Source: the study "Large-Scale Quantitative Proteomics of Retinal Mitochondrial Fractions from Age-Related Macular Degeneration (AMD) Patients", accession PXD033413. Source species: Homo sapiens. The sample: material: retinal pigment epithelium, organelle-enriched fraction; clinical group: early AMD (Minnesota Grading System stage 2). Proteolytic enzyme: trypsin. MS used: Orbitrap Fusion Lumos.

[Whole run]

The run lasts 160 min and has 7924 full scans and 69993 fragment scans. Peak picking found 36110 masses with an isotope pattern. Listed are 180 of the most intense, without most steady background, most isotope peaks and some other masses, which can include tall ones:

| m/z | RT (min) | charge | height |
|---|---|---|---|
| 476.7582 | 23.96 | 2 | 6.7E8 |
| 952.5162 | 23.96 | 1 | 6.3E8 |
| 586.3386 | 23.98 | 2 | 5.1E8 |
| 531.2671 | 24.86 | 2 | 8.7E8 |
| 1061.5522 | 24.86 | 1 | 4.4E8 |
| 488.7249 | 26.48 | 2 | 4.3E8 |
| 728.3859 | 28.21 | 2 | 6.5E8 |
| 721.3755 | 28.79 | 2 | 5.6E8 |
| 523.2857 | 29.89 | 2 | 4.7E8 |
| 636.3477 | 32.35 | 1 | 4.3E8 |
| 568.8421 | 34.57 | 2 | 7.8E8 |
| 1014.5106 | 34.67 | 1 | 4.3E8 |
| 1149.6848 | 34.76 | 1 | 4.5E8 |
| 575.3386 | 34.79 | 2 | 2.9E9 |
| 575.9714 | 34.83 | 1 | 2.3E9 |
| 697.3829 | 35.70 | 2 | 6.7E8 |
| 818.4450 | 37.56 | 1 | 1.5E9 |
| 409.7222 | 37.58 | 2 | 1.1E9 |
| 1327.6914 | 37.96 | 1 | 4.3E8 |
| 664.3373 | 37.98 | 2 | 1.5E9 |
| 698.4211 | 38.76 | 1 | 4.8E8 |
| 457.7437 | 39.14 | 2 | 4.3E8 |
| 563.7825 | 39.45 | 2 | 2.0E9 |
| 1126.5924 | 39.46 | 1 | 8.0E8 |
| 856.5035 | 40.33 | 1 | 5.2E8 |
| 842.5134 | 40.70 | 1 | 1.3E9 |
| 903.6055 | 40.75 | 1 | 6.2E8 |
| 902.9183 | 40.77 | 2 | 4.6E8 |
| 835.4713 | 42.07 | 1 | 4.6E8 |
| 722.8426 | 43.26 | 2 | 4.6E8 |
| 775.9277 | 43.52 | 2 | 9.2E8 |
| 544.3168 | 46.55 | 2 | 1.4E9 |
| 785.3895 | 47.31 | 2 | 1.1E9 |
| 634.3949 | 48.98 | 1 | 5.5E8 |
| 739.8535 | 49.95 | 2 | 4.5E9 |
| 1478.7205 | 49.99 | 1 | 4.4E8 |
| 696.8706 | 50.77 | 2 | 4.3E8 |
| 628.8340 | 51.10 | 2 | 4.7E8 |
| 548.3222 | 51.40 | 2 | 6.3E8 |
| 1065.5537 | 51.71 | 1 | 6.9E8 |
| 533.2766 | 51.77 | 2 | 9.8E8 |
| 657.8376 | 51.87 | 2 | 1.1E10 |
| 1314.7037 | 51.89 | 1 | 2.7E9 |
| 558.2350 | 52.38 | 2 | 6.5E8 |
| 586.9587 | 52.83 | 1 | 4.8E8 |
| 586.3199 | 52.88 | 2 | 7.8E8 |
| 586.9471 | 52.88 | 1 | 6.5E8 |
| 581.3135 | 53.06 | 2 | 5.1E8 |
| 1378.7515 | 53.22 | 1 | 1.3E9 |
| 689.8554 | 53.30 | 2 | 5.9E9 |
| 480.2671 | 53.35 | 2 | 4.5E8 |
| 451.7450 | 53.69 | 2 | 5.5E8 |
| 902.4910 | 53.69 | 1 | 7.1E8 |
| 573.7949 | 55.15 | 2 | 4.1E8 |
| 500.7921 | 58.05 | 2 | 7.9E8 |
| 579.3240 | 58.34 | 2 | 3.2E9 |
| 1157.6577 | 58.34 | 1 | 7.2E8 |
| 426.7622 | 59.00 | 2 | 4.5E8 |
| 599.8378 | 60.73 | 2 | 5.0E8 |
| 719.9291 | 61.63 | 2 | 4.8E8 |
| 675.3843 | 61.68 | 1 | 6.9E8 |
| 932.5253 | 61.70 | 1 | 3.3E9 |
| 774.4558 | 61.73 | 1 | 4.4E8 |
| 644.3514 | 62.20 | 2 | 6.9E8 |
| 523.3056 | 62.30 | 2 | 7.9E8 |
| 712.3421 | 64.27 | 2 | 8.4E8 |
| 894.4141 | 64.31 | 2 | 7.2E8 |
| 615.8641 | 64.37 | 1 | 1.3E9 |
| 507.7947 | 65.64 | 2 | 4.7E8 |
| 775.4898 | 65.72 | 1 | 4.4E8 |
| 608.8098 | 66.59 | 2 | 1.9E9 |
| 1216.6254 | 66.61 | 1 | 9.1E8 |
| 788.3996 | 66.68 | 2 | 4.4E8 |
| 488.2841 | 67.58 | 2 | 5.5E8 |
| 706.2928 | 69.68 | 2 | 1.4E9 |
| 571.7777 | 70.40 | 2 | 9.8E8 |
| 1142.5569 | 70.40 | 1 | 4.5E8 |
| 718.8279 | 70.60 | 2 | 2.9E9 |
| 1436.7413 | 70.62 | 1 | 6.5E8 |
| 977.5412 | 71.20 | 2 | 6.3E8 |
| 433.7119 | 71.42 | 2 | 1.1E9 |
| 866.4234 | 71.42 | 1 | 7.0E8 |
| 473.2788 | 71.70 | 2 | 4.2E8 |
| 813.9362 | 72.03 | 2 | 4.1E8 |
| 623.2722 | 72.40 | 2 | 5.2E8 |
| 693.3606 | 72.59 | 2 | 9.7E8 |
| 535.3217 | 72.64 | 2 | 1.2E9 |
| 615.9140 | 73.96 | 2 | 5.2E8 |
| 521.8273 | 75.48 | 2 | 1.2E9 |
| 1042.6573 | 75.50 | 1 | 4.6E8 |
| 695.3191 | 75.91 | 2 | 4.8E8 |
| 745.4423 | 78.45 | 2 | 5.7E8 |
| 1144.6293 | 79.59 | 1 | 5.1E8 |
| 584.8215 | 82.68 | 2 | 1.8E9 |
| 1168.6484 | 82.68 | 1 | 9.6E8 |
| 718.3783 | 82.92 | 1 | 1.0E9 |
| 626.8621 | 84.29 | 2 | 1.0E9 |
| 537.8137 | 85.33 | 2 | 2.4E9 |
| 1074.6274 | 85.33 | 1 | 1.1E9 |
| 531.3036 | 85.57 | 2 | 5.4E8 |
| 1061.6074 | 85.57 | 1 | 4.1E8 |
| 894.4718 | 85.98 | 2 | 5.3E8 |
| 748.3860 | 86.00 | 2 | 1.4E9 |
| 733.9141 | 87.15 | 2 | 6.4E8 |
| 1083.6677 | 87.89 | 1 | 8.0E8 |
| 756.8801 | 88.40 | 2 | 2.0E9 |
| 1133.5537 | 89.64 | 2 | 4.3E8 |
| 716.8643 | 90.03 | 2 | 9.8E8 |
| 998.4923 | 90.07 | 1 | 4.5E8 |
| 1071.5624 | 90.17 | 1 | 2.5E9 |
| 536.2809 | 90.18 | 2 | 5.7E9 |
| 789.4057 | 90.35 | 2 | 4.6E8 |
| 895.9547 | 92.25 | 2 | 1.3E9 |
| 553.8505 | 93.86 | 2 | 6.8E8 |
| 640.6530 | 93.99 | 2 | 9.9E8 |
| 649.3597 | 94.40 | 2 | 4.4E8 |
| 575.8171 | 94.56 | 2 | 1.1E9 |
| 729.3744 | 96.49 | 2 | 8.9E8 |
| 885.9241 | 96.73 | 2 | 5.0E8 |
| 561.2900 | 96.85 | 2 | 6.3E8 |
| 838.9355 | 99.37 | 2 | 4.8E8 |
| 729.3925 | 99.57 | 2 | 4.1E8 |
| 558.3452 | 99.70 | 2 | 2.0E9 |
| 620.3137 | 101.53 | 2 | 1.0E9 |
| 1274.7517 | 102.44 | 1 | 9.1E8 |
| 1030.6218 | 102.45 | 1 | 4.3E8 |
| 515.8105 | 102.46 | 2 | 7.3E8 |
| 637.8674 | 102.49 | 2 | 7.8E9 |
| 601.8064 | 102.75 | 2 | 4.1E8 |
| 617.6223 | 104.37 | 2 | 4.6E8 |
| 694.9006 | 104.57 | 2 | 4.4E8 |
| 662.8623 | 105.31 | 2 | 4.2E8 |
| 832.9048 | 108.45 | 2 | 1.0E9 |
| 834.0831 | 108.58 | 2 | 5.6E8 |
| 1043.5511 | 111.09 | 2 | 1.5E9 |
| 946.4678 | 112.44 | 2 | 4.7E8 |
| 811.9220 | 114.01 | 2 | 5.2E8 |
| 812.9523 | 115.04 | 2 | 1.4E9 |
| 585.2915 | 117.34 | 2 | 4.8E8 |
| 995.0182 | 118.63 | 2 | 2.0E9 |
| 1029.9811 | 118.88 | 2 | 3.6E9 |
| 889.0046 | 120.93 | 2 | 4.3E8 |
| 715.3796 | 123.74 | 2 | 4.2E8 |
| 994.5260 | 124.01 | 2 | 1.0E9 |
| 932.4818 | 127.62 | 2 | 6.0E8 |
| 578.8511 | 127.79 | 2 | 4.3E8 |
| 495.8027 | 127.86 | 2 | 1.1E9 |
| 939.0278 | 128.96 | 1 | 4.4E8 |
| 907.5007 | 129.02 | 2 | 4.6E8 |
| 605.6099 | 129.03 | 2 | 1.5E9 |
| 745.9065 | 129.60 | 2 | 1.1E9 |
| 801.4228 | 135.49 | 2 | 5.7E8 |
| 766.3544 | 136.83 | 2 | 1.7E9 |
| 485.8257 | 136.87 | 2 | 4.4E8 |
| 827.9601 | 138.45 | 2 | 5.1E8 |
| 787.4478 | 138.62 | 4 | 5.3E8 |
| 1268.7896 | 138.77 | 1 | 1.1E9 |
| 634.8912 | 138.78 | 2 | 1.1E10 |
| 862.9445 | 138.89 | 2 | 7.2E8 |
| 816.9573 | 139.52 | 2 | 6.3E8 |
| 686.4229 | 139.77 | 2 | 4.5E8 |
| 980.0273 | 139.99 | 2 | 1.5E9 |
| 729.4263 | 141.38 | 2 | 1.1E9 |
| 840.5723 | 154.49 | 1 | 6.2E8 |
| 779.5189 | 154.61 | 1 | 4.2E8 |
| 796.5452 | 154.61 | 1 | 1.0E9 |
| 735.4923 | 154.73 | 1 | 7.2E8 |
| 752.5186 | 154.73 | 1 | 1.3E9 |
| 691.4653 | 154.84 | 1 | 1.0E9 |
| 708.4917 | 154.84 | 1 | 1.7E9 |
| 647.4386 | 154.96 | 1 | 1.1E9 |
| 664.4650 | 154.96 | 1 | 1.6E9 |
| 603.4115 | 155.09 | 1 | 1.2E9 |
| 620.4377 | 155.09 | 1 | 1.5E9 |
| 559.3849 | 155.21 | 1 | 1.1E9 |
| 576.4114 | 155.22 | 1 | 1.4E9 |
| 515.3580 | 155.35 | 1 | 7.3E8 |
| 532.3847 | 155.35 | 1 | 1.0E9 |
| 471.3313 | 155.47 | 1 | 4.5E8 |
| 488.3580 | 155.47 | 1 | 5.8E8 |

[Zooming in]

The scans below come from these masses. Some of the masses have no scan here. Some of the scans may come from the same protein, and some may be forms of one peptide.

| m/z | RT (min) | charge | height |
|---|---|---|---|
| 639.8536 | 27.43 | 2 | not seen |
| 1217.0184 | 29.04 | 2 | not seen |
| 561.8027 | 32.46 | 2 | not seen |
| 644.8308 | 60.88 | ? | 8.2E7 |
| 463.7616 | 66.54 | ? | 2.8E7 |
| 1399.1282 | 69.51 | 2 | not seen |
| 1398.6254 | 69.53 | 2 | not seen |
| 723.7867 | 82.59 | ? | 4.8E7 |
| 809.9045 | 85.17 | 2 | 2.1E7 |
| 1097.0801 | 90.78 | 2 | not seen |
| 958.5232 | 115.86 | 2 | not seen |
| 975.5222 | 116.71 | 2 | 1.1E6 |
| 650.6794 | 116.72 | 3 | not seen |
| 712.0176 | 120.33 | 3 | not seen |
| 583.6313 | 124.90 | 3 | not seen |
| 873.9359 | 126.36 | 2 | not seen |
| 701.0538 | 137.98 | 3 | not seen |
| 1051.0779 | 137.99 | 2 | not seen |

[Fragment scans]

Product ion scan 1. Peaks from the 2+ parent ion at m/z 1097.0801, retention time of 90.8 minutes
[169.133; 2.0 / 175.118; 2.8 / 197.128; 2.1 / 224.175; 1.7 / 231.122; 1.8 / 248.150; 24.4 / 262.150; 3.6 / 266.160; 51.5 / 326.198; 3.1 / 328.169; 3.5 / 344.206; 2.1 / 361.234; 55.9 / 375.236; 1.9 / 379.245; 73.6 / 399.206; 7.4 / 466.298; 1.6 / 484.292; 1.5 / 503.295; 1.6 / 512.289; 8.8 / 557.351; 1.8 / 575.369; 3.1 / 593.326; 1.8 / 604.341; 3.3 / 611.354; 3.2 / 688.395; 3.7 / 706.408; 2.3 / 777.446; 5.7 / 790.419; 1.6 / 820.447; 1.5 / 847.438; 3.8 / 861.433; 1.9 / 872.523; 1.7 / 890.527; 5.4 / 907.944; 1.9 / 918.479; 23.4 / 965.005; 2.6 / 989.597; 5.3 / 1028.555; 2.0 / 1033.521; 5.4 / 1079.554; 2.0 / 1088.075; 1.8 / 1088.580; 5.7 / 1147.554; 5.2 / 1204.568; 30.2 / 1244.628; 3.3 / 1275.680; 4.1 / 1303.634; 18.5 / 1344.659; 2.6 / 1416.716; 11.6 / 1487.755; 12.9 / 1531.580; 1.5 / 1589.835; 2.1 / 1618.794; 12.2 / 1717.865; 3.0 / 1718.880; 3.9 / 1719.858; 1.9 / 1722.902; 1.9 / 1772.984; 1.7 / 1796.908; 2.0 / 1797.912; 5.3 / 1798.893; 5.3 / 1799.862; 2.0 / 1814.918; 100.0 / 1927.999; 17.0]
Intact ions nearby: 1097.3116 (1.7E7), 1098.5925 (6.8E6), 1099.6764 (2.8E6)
Best hit: HKIPVMALVGNDAGWTQISR
Assignment confidence: 0.99
Competing matches: n/a
Source protein: 2-hydroxyacyl-CoA lyase 2 (ILVBL, A1L0T0)
Assigned peaks:
y17 1814.918
b3 379.245
b3-H2O 361.234
b2 266.160
y11 1204.568
b2-H2O 248.150
y8 918.479
y12 1303.634
y18 1927.999
y14 1487.755
y15 1618.794
y13 1416.716
internal PVMAL 512.289
internal PVMA 399.206
precursor-NH3^2 1088.580
b7 777.446
b8 890.527
b9 989.597
y17-NH3 1797.912
y10 1147.554
b12 1275.680
y16 iso1 1718.880
y7 847.438
b6-H2O 688.395
y2 262.150
internal PVM 328.169
y5 604.341
internal PVMALV 611.354
b5 575.369
y16 1717.865
y1 175.118
b6 706.408
internal PV 197.128
b15 1589.835
y17-H2O 1796.908
internal PV-CO 169.133
y19^2 1028.555
y3 375.236
precursor-H2O^2 1088.075
b5-H2O 557.351
b8-H2O 872.523
y4 503.295
y6 790.419

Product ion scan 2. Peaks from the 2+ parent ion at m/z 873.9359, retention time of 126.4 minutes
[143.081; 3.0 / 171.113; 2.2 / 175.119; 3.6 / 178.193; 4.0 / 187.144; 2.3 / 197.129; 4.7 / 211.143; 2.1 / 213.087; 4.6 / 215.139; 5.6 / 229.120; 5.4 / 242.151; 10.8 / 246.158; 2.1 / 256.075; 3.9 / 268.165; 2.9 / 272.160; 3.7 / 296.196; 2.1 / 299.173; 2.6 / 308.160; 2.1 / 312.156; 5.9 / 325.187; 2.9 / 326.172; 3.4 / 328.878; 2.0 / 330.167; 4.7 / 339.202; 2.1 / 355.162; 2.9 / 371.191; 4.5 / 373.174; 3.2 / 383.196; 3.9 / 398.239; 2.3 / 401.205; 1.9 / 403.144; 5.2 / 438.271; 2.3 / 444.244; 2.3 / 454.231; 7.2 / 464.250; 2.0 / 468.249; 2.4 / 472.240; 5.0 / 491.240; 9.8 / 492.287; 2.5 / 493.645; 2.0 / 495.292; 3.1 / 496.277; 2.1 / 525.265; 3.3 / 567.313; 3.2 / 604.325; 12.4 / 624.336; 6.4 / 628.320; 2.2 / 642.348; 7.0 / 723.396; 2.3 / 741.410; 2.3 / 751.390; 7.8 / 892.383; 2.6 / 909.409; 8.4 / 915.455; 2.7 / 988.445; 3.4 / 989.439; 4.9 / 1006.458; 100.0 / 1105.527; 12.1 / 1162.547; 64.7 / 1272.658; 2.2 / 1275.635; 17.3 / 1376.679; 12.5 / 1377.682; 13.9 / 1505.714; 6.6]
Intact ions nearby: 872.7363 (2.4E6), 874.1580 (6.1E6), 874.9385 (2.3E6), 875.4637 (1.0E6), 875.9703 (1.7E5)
Best hit: unassigned

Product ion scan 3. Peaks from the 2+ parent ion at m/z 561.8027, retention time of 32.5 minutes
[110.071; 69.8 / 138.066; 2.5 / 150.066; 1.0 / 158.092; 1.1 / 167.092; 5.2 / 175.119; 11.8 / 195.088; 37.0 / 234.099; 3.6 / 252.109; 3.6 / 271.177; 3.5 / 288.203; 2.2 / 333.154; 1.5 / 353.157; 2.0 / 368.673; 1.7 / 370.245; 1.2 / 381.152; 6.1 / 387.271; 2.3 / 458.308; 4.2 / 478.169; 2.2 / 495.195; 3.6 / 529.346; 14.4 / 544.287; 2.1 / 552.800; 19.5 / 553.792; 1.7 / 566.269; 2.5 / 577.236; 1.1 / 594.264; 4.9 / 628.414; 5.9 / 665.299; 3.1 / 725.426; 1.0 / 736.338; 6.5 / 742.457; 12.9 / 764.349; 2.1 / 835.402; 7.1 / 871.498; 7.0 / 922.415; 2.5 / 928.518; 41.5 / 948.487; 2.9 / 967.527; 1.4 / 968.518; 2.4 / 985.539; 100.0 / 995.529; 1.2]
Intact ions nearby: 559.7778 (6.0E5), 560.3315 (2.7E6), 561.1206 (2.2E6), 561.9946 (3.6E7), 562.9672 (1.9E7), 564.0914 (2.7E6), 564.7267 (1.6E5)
Best hit: HGGENVAAVLR
Assignment confidence: 0.99
Competing matches: n/a
Source protein: 2-hydroxyacyl-CoA lyase 2 (ILVBL, A1L0T0)
Assigned peaks:
y10 985.539
H immonium 110.071
y9 928.518
b2 195.088
precursor-H2O^2 552.800
y5 529.346
y7 742.457
y1 175.119
b9 835.402
y8 871.498
b8 736.338
b4 381.152
y6 628.414
a2 167.092
b6 594.264
y4 458.308
b3-H2O 234.099
b3 252.109
b5 495.195
y2-NH3 271.177
b7 665.299
b10 948.487
a6 566.269
y10-NH3 968.518
y3 387.271
y2 288.203
b5-NH3 478.169
a4 353.157
b8^2 368.673
b7^2 333.154
y10-H2O 967.527
y3-NH3 370.245
y1-NH3 158.092
b6-NH3 577.236
y7-NH3 725.426

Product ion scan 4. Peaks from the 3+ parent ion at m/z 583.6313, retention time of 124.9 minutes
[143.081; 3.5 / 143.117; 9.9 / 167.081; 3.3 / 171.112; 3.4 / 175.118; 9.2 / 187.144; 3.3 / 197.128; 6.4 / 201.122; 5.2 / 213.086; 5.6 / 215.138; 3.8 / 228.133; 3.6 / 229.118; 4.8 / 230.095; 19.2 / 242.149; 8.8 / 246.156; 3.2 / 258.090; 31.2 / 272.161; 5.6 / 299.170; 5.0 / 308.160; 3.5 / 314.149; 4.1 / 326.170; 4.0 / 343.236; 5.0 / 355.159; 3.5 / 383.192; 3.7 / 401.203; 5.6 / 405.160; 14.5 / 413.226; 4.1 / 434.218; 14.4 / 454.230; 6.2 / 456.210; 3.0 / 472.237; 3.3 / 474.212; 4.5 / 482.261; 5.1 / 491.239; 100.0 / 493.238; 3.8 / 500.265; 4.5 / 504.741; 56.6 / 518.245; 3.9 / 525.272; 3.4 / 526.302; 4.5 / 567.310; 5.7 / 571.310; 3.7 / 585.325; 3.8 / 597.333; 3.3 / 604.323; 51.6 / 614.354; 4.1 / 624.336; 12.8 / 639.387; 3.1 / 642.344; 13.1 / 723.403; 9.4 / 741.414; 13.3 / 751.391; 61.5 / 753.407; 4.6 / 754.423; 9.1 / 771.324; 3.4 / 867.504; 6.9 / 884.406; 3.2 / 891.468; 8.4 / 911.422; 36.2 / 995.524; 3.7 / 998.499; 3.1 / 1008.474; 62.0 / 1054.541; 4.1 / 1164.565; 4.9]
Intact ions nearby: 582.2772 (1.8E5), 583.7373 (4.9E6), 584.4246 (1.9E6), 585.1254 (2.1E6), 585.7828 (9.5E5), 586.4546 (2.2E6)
Best hit: AAVETLGVPC(cam)FLGGMAR
Assignment confidence: 0.99
Competing matches: n/a
Source protein: 2-hydroxyacyl-CoA lyase 2 (ILVBL, A1L0T0)
Assigned peaks:
y5 491.239
y9 1008.474
y7 751.391
y9^2 504.741
y6 604.323
y8 911.422
internal PC(cam) 258.090
internal PC(cam)-CO 230.095
internal PC(cam)F 405.160
y4 434.218
b8 741.414
b7 642.344
b7-H2O 624.336
internal AV-CO 143.117
b8-H2O 723.403
y1 175.118
b3 242.149
internal VP 197.128
b5-H2O 454.230
b6-H2O 567.310
internal AVET 401.203
internal TLG 272.161
internal VE-CO 201.122
y11 1164.565
internal VE 229.118
y5-NH3 474.212
a7 614.354
internal PC(cam)FL 518.245
internal TL 215.138
b6 585.325
internal LGG 228.133
b2 143.081
internal AV 171.112
internal TL-CO 187.144
b5 472.237
y2 246.156
b10 998.499
y8^2 456.210

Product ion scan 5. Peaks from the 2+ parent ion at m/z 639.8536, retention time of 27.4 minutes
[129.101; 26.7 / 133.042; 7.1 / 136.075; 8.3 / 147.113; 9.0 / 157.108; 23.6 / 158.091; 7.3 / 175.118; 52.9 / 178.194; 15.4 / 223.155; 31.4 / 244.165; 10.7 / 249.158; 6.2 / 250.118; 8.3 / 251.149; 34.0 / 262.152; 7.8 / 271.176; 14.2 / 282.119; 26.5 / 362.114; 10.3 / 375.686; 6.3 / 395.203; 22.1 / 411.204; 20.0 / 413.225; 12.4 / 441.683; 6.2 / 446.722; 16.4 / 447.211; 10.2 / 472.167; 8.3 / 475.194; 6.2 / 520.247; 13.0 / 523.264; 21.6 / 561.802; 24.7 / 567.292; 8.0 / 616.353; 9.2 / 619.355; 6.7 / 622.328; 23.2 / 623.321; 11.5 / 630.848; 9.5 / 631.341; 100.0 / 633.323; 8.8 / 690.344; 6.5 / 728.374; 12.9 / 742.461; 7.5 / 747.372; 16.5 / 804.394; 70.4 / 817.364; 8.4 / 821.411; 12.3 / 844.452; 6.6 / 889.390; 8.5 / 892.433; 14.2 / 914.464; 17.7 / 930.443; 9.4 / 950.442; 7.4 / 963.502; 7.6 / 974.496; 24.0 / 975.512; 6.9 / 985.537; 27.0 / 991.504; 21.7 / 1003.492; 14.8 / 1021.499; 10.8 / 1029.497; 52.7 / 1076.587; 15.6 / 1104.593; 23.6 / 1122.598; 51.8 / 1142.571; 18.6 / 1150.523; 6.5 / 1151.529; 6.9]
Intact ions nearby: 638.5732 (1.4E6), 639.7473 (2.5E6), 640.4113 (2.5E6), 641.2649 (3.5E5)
Relative to scan 3, this peptide measures about 156.10 Da heavier. Shared peaks include scan 3's y1, y7 and y10. Shifted by that mass, divided by the ion's charge: scan 3's b7 to 821.411 (b8 here), b7^2 to 411.204 (b8^2 here), b8 to 892.433 (b9 here), b8^2 to 446.722 (b9^2 here), b9 to 991.504 (b10 here).
Best hit: RHGGENVAAVLR
Assignment confidence: 0.99
Competing matches: n/a
Source protein: 2-hydroxyacyl-CoA lyase 2 (ILVBL, A1L0T0)
Assigned peaks:
precursor-NH3^2 631.341
y1 175.118
y11 1122.598
y10 985.537
y11^2 561.802
b11 1104.593
y1-H2O 157.108
b10 991.504
b8^2 411.204
b9^2 446.722
a11 1076.587
y2-NH3 271.176
b9 892.433
b8 821.411
precursor-H2O^2 630.848
y7 742.461
y1-NH3 158.091
b7^2 375.686

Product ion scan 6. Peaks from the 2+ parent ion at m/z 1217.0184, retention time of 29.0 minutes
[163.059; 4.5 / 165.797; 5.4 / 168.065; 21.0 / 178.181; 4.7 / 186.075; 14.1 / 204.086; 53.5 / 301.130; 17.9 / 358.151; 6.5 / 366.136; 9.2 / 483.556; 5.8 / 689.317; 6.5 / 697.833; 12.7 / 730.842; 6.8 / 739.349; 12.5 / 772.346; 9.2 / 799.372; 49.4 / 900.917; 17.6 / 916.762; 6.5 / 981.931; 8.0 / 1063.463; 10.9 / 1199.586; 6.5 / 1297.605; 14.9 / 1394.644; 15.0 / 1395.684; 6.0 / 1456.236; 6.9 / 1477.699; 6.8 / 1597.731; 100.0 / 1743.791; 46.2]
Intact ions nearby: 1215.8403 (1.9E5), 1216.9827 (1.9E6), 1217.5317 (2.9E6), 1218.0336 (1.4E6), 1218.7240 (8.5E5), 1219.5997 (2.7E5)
Best hit: YHGFLN(HexNAc2Hex3Fuc1)TSYHR
Assignment confidence: 0.90
Competing matches: n/a
Source protein: Lysosomal acid phosphatase (ACP2, P11117)
Assigned peaks:
Y1 1597.731
oxonium HexNAc 204.086
Y1^2 799.372
Y1+Fuc 1743.791
oxonium HexNAc-2H2O 168.065
b2 301.130
Y2^2 900.917
Y0 1394.644
oxonium HexNAc-H2O 186.075
Y0^2 697.833
oxonium HexHexNAc 366.136
Y3^2 981.931
b3 358.151

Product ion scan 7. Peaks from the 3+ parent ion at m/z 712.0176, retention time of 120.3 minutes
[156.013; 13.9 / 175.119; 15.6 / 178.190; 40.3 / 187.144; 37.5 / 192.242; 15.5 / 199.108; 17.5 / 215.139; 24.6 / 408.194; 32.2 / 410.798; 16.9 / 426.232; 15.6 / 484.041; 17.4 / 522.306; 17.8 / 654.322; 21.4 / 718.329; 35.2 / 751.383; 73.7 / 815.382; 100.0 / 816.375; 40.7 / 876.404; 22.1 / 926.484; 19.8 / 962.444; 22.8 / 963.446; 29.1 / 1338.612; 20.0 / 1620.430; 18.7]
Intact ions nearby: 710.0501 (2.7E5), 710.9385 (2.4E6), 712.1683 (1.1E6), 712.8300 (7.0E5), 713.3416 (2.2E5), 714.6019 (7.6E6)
Best hit: TLMSAEANLAGLFPPNGM(ox)QR
Assignment confidence: 0.90
Competing matches: n/a
Source protein: Lysosomal acid phosphatase (ACP2, P11117)
Assigned peaks:
y7 815.382
y14^2 751.383
a2 187.144
y6 718.329
y7^2 408.194
b2 215.139
y8 962.444
y1 175.119

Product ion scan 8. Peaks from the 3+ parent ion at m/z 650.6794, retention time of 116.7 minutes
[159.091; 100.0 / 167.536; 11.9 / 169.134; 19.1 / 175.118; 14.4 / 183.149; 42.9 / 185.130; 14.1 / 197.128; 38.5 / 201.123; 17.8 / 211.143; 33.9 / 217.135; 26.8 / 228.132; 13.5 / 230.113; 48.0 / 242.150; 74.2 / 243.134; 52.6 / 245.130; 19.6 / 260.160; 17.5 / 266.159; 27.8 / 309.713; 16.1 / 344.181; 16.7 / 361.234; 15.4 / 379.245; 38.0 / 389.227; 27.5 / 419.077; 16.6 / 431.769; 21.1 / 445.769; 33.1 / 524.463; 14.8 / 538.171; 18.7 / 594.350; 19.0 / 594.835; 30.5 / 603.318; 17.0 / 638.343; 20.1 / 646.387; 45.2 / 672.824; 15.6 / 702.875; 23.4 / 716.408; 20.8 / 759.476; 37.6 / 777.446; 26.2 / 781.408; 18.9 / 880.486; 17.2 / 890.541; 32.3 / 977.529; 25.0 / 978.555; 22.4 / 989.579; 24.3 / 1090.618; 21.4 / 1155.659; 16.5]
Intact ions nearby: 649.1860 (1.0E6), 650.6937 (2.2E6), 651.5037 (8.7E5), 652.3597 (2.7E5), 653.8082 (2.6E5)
Against scan 1, this peptide measures about 243.13 Da lighter. Shared peaks include that scan's b2, b3, b7, b8 and b9. Moved by the same mass: scan 1's y4 to 260.160 (y2 here).
Best hit: HKIPVMALVGNDAGWTQI
Assignment confidence: 0.90
Competing matches: n/a
Source protein: 2-hydroxyacyl-CoA lyase 2 (ILVBL, A1L0T0)
Assigned peaks:
W immonium 159.091
y2-H2O 242.150
y2-NH3 243.134
b3 379.245
b8^2 445.769
b8 890.541
b2 266.159
b7^2 389.227
b7 777.446
b9 989.579
b12^2 638.343
y2 260.160
y3-NH3 344.181
b3-H2O 361.234

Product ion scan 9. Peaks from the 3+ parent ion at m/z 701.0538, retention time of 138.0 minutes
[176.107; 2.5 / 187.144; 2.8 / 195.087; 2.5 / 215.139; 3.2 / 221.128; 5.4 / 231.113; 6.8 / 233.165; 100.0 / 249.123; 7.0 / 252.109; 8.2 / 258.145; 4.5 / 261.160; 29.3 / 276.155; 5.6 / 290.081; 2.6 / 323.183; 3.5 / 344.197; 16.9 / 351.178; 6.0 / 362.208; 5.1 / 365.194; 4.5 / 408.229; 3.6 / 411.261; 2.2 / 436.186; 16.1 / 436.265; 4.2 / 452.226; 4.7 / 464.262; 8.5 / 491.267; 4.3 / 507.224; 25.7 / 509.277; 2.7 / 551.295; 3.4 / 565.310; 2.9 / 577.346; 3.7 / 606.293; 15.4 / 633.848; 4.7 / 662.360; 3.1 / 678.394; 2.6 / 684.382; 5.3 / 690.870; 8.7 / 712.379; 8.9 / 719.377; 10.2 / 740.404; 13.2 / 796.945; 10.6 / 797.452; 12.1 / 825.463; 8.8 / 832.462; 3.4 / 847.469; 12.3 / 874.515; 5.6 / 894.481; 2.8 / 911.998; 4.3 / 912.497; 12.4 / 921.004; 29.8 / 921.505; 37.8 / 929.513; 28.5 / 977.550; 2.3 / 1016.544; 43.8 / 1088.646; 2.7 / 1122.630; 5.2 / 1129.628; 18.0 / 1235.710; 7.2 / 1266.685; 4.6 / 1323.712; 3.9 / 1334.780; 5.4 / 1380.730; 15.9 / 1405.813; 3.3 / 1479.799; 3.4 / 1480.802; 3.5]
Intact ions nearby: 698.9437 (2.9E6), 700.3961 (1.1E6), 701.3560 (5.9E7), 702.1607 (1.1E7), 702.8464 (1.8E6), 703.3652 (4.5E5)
Best hit: FIFTLVGGHISPLLVAC(cam)EK
Assignment confidence: 0.99
Competing matches: n/a
Source protein: 2-hydroxyacyl-CoA lyase 2 (ILVBL, A1L0T0)
Assigned peaks:
a2 233.165
y9 1016.544
y17^2 iso1 921.505
y17^2 921.004
b2 261.160
y8 929.513
y4 507.224
y10 1129.628
internal IFT-H2O 344.197
y3 436.186
y13 1380.730
y5 606.293
y14^2 740.404
y16^2 847.469
y15^2 iso1 797.452
y15^2 796.945
y6 719.377
y13^2 690.870
internal GGH 252.109
internal FT 249.123
internal FT-H2O 231.113
internal VGGH 351.178
y2 276.155
internal FT-CO 221.128
internal IFT 362.208
y11^2 633.848
y11 1266.685
internal GGHI 365.194
y2-H2O 258.145
b4-H2O 491.267
y17-H2O^2 911.998
y12 1323.712
b3 408.229
y14 iso1 1480.802
y14 1479.799
y7 832.462
internal TL 215.139
y12^2 662.360
internal TL-CO 187.144
b4 509.277
internal C(cam)E 290.081
internal GH 195.087
y18^2 977.550
internal ISPL 411.261

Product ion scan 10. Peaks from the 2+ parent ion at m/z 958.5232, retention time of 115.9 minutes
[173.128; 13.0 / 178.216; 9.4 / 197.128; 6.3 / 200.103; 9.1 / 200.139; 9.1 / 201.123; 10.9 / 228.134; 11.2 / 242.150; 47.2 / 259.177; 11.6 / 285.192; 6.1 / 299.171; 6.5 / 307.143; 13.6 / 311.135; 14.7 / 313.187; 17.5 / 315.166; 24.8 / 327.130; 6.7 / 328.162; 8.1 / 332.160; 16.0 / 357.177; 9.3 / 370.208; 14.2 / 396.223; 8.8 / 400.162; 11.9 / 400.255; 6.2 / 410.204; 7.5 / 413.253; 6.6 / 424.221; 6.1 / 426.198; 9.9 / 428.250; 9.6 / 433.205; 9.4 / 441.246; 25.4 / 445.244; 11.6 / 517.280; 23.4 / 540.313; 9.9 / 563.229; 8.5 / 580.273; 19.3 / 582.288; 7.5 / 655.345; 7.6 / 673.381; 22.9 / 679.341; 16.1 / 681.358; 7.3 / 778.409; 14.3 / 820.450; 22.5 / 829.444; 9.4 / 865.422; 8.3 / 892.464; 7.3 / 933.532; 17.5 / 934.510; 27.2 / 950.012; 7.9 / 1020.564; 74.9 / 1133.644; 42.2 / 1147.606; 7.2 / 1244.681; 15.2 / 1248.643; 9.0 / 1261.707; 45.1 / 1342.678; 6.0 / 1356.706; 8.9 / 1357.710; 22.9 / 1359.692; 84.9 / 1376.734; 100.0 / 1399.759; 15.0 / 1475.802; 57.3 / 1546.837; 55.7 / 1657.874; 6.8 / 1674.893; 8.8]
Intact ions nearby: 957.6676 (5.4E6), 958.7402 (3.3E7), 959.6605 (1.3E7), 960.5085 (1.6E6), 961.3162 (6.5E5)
Best hit: GALQAVDQLSLFRPLC(cam)K
Assignment confidence: 0.99
Competing matches: n/a
Source protein: 2-hydroxyacyl-CoA lyase 2 (ILVBL, A1L0T0)
Assigned peaks:
y11 1376.734
y8 1020.564
y12 1475.802
y13 1546.837
b3 242.150
y10 1261.707
y9 1133.644
b5 441.246
y4 517.280
y5 673.381
y6 820.450
y7 933.532
internal ALQ 313.187
y10-NH3 1244.681
b13 1399.759
b4 370.208
y2 307.143
internal LS-CO 173.128
internal LS 201.123
b6 540.313
y14-NH3^2 829.444
internal DQL 357.177
internal QA 200.103
y14 1674.893
precursor-NH3^2 950.012
b7 655.345
y14-NH3 1657.874
a5 413.253
internal QAV 299.171
b5-NH3 424.221

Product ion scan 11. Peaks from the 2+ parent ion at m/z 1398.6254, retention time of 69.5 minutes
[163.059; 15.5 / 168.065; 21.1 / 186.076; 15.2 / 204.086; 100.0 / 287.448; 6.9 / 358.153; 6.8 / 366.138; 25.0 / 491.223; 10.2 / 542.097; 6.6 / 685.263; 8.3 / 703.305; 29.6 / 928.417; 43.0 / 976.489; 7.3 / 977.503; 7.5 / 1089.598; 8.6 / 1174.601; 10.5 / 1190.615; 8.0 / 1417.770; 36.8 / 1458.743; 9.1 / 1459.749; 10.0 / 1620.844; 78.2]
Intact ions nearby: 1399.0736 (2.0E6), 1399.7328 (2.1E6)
Best hit: unassigned

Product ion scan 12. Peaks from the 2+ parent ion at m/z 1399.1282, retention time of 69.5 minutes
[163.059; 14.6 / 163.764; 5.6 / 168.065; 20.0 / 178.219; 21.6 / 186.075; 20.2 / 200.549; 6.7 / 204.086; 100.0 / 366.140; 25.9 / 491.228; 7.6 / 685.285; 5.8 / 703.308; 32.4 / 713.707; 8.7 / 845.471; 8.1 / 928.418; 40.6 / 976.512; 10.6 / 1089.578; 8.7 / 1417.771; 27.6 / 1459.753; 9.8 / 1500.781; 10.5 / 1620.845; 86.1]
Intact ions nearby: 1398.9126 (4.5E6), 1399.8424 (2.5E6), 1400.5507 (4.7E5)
Best hit: N(HexNAc2Hex6)LTLMATTSQLPK selected as M+1
Assignment confidence: 0.90
Competing matches: n/a
Source protein: Lysosomal acid phosphatase (ACP2, P11117)
Assigned peaks:
oxonium HexNAc 204.086
Y1 1620.845
Y0 1417.771
oxonium HexHexNAc 366.140
oxonium HexNAc-H2O 186.075
oxonium HexNAc-2H2O 168.065
y9 976.512
y10 1089.578
y8 845.471

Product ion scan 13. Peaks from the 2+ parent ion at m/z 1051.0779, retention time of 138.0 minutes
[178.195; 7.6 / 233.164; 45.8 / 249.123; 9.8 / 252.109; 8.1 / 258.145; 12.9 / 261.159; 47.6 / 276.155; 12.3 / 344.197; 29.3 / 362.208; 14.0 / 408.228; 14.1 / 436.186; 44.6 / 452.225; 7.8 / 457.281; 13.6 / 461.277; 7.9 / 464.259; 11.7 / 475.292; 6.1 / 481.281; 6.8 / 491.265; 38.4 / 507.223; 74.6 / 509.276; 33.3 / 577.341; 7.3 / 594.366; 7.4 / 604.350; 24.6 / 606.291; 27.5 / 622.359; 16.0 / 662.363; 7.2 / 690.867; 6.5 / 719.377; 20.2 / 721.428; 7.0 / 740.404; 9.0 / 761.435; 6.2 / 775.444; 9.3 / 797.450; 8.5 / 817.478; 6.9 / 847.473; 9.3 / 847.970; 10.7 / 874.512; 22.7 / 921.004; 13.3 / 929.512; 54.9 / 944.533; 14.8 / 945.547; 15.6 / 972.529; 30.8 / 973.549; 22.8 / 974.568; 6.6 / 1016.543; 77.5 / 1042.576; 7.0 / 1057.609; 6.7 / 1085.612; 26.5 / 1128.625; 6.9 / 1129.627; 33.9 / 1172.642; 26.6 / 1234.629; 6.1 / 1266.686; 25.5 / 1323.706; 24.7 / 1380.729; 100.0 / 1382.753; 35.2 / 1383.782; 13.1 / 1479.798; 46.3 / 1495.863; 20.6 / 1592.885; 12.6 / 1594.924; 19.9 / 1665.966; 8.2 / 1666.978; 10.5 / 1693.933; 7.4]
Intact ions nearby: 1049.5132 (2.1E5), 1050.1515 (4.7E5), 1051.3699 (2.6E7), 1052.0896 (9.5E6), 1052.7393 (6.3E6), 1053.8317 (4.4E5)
The same neutral mass as scan 9, in a different charge state and at about the same time. The peaks in common include that scan's y12, y12^2, y13, y13^2, y14, y14^2, y16^2 and y17^2.
Best hit: FIFTLVGGHISPLLVAC(cam)EK
Assignment confidence: 0.99
Competing matches: n/a
Source protein: 2-hydroxyacyl-CoA lyase 2 (ILVBL, A1L0T0)
Assigned peaks:
y13 1380.729
y9 1016.543
y4 507.223
y8 929.512
b2 261.159
y14 1479.798
a2 233.164
y3 436.186
b4-H2O 491.265
y10 1129.627
b4 509.276
b9 972.529
internal IFT-H2O 344.197
y5 606.291
b11 1172.642
b10 1085.612
y11 1266.686
y12 1323.706
b5-H2O 604.350
b14 1495.863
y6 719.377
b15 1594.924
b5 622.359
a9 944.533
b3 408.228
internal IFT 362.208
y17^2 921.004
y2-H2O 258.145
y15 1592.885
y2 276.155
y16^2 iso1 847.970
b16 iso1 1666.978
internal FT 249.123
y16^2 847.473
y14^2 740.404
b16 1665.966
internal GGH 252.109
internal FTLV 461.277
a5 594.366
y16 1693.933
y12^2 662.363
b6 721.428
a4 481.281
y13^2 690.867
internal IFTL 475.292

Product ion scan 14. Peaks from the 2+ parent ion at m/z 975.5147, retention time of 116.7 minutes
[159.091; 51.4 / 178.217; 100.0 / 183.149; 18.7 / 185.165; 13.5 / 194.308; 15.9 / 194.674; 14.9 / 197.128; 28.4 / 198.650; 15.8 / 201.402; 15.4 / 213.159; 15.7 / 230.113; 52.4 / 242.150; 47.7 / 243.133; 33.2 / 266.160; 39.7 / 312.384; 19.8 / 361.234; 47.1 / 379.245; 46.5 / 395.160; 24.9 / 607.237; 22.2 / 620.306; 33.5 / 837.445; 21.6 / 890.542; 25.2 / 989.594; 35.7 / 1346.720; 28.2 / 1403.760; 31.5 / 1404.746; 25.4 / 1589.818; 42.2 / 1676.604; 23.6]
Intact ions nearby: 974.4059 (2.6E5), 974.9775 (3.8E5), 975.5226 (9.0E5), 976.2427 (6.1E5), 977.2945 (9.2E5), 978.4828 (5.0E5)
The same neutral mass as scan 8, at another charge and at about the same time. Recurring here: that scan's b2, b3 and b9.
Best hit: HKIPVMALVGNDAGWTQI
Assignment confidence: 0.90
Competing matches: n/a
Source protein: 2-hydroxyacyl-CoA lyase 2 (ILVBL, A1L0T0)
Assigned peaks:
internal TQ 230.113
W immonium 159.091
y2-H2O 242.150
b3-H2O 361.234
b3 379.245
b15 1589.818
b2 266.160
b9 989.594
y2-NH3 243.133
internal PV 197.128
b13 1346.720
internal LV 213.159
internal LV-CO 185.165

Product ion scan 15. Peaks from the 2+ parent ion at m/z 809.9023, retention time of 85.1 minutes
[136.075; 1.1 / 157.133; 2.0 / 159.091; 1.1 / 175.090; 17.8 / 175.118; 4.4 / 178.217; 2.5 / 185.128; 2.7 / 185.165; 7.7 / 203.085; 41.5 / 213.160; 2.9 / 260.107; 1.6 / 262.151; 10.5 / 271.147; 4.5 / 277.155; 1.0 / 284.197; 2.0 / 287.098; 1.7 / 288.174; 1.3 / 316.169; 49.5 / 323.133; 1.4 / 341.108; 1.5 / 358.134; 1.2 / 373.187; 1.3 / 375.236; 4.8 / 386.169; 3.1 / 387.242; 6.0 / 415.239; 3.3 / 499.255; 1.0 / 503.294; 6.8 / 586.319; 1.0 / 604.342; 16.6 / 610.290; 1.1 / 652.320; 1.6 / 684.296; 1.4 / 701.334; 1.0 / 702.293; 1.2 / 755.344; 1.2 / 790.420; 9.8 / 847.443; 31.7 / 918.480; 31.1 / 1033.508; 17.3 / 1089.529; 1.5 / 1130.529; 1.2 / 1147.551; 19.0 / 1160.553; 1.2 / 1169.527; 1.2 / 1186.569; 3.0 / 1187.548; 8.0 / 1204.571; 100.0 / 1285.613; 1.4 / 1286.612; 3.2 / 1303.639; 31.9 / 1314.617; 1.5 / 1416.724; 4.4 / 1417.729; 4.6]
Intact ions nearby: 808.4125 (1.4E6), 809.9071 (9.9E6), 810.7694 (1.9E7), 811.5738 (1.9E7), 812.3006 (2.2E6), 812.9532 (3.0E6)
Against scan 1, this peptide measures about 574.36 Da lighter. Recurring here: scan 1's y5, y6, y7, y8, y10, y11, y12 and y13. Shifted by that mass: scan 1's b7 to 203.085 (b2 here), b8 to 316.169 (b3 here), b9 to 415.239 (b4 here), b12 to 701.334 (b7 here).
Best hit: MALVGNDAGWTQISR
Assignment confidence: 0.99
Competing matches: n/a
Source protein: 2-hydroxyacyl-CoA lyase 2 (ILVBL, A1L0T0)
Assigned peaks:
y11 1204.571
b3 316.169
b2 203.085
y12 1303.639
y7 847.443
y8 918.480
y10 1147.551
a2 175.090
y9 1033.508
y5 604.342
y2 262.151
y6 790.420
y11-NH3 1187.548
internal LV-CO 185.165
y4 503.294
a4 387.242
y3 375.236
y13 iso1 1417.729
y13 1416.724
y1 175.118
b4 415.239
y12-NH3 1286.612
internal VGND 386.169
y11-H2O 1186.569
internal LV 213.160
internal AL 185.128
internal AL-CO 157.133
internal ALV 284.197
internal GND 287.098
y12^2 652.320
b7-NH3 684.296
a3 288.174
internal GNDA 358.134
b8-NH3 755.344
y10-NH3 1130.529
W immonium 159.091
b7 701.334

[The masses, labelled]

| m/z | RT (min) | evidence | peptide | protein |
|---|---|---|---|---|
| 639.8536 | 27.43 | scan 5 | RHGGENVAAVLR | ILVBL |
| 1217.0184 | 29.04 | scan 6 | YHGFLN(HexNAc2Hex3Fuc1)TSYHR | ACP2 |
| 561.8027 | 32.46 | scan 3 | HGGENVAAVLR | ILVBL |
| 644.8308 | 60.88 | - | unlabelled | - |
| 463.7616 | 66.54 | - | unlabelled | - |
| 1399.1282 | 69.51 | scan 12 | N(HexNAc2Hex6)LTLMATTSQLPK selected as M+1 | ACP2 |
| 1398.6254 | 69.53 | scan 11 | unlabelled | - |
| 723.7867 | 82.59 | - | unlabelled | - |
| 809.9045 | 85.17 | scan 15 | MALVGNDAGWTQISR | ILVBL |
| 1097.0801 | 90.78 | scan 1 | HKIPVMALVGNDAGWTQISR | ILVBL |
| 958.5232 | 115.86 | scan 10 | GALQAVDQLSLFRPLC(cam)K | ILVBL |
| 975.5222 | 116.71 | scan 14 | HKIPVMALVGNDAGWTQI | ILVBL |
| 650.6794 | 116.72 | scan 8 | HKIPVMALVGNDAGWTQI | ILVBL |
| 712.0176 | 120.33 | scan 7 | TLMSAEANLAGLFPPNGM(ox)QR | ACP2 |
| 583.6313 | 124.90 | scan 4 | AAVETLGVPC(cam)FLGGMAR | ILVBL |
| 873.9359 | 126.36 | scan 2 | unlabelled | - |
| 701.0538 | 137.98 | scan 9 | FIFTLVGGHISPLLVAC(cam)EK | ILVBL |
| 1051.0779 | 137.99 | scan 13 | FIFTLVGGHISPLLVAC(cam)EK | ILVBL |

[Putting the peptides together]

- Scans 1, 3, 4, 5, 8, 9, 10, 13, 14 and 15: 8 peptides of 2-hydroxyacyl-CoA lyase 2 (ILVBL, A1L0T0). These scans cover residues 52-63, 69-87, 158-174, 306-322 and 537-556 of its 632 residues.
- Scans 6, 7 and 12: 3 peptides of Lysosomal acid phosphatase (ACP2, P11117). These scans cover residues 87-97, 110-129 and 267-279 of its 423 residues.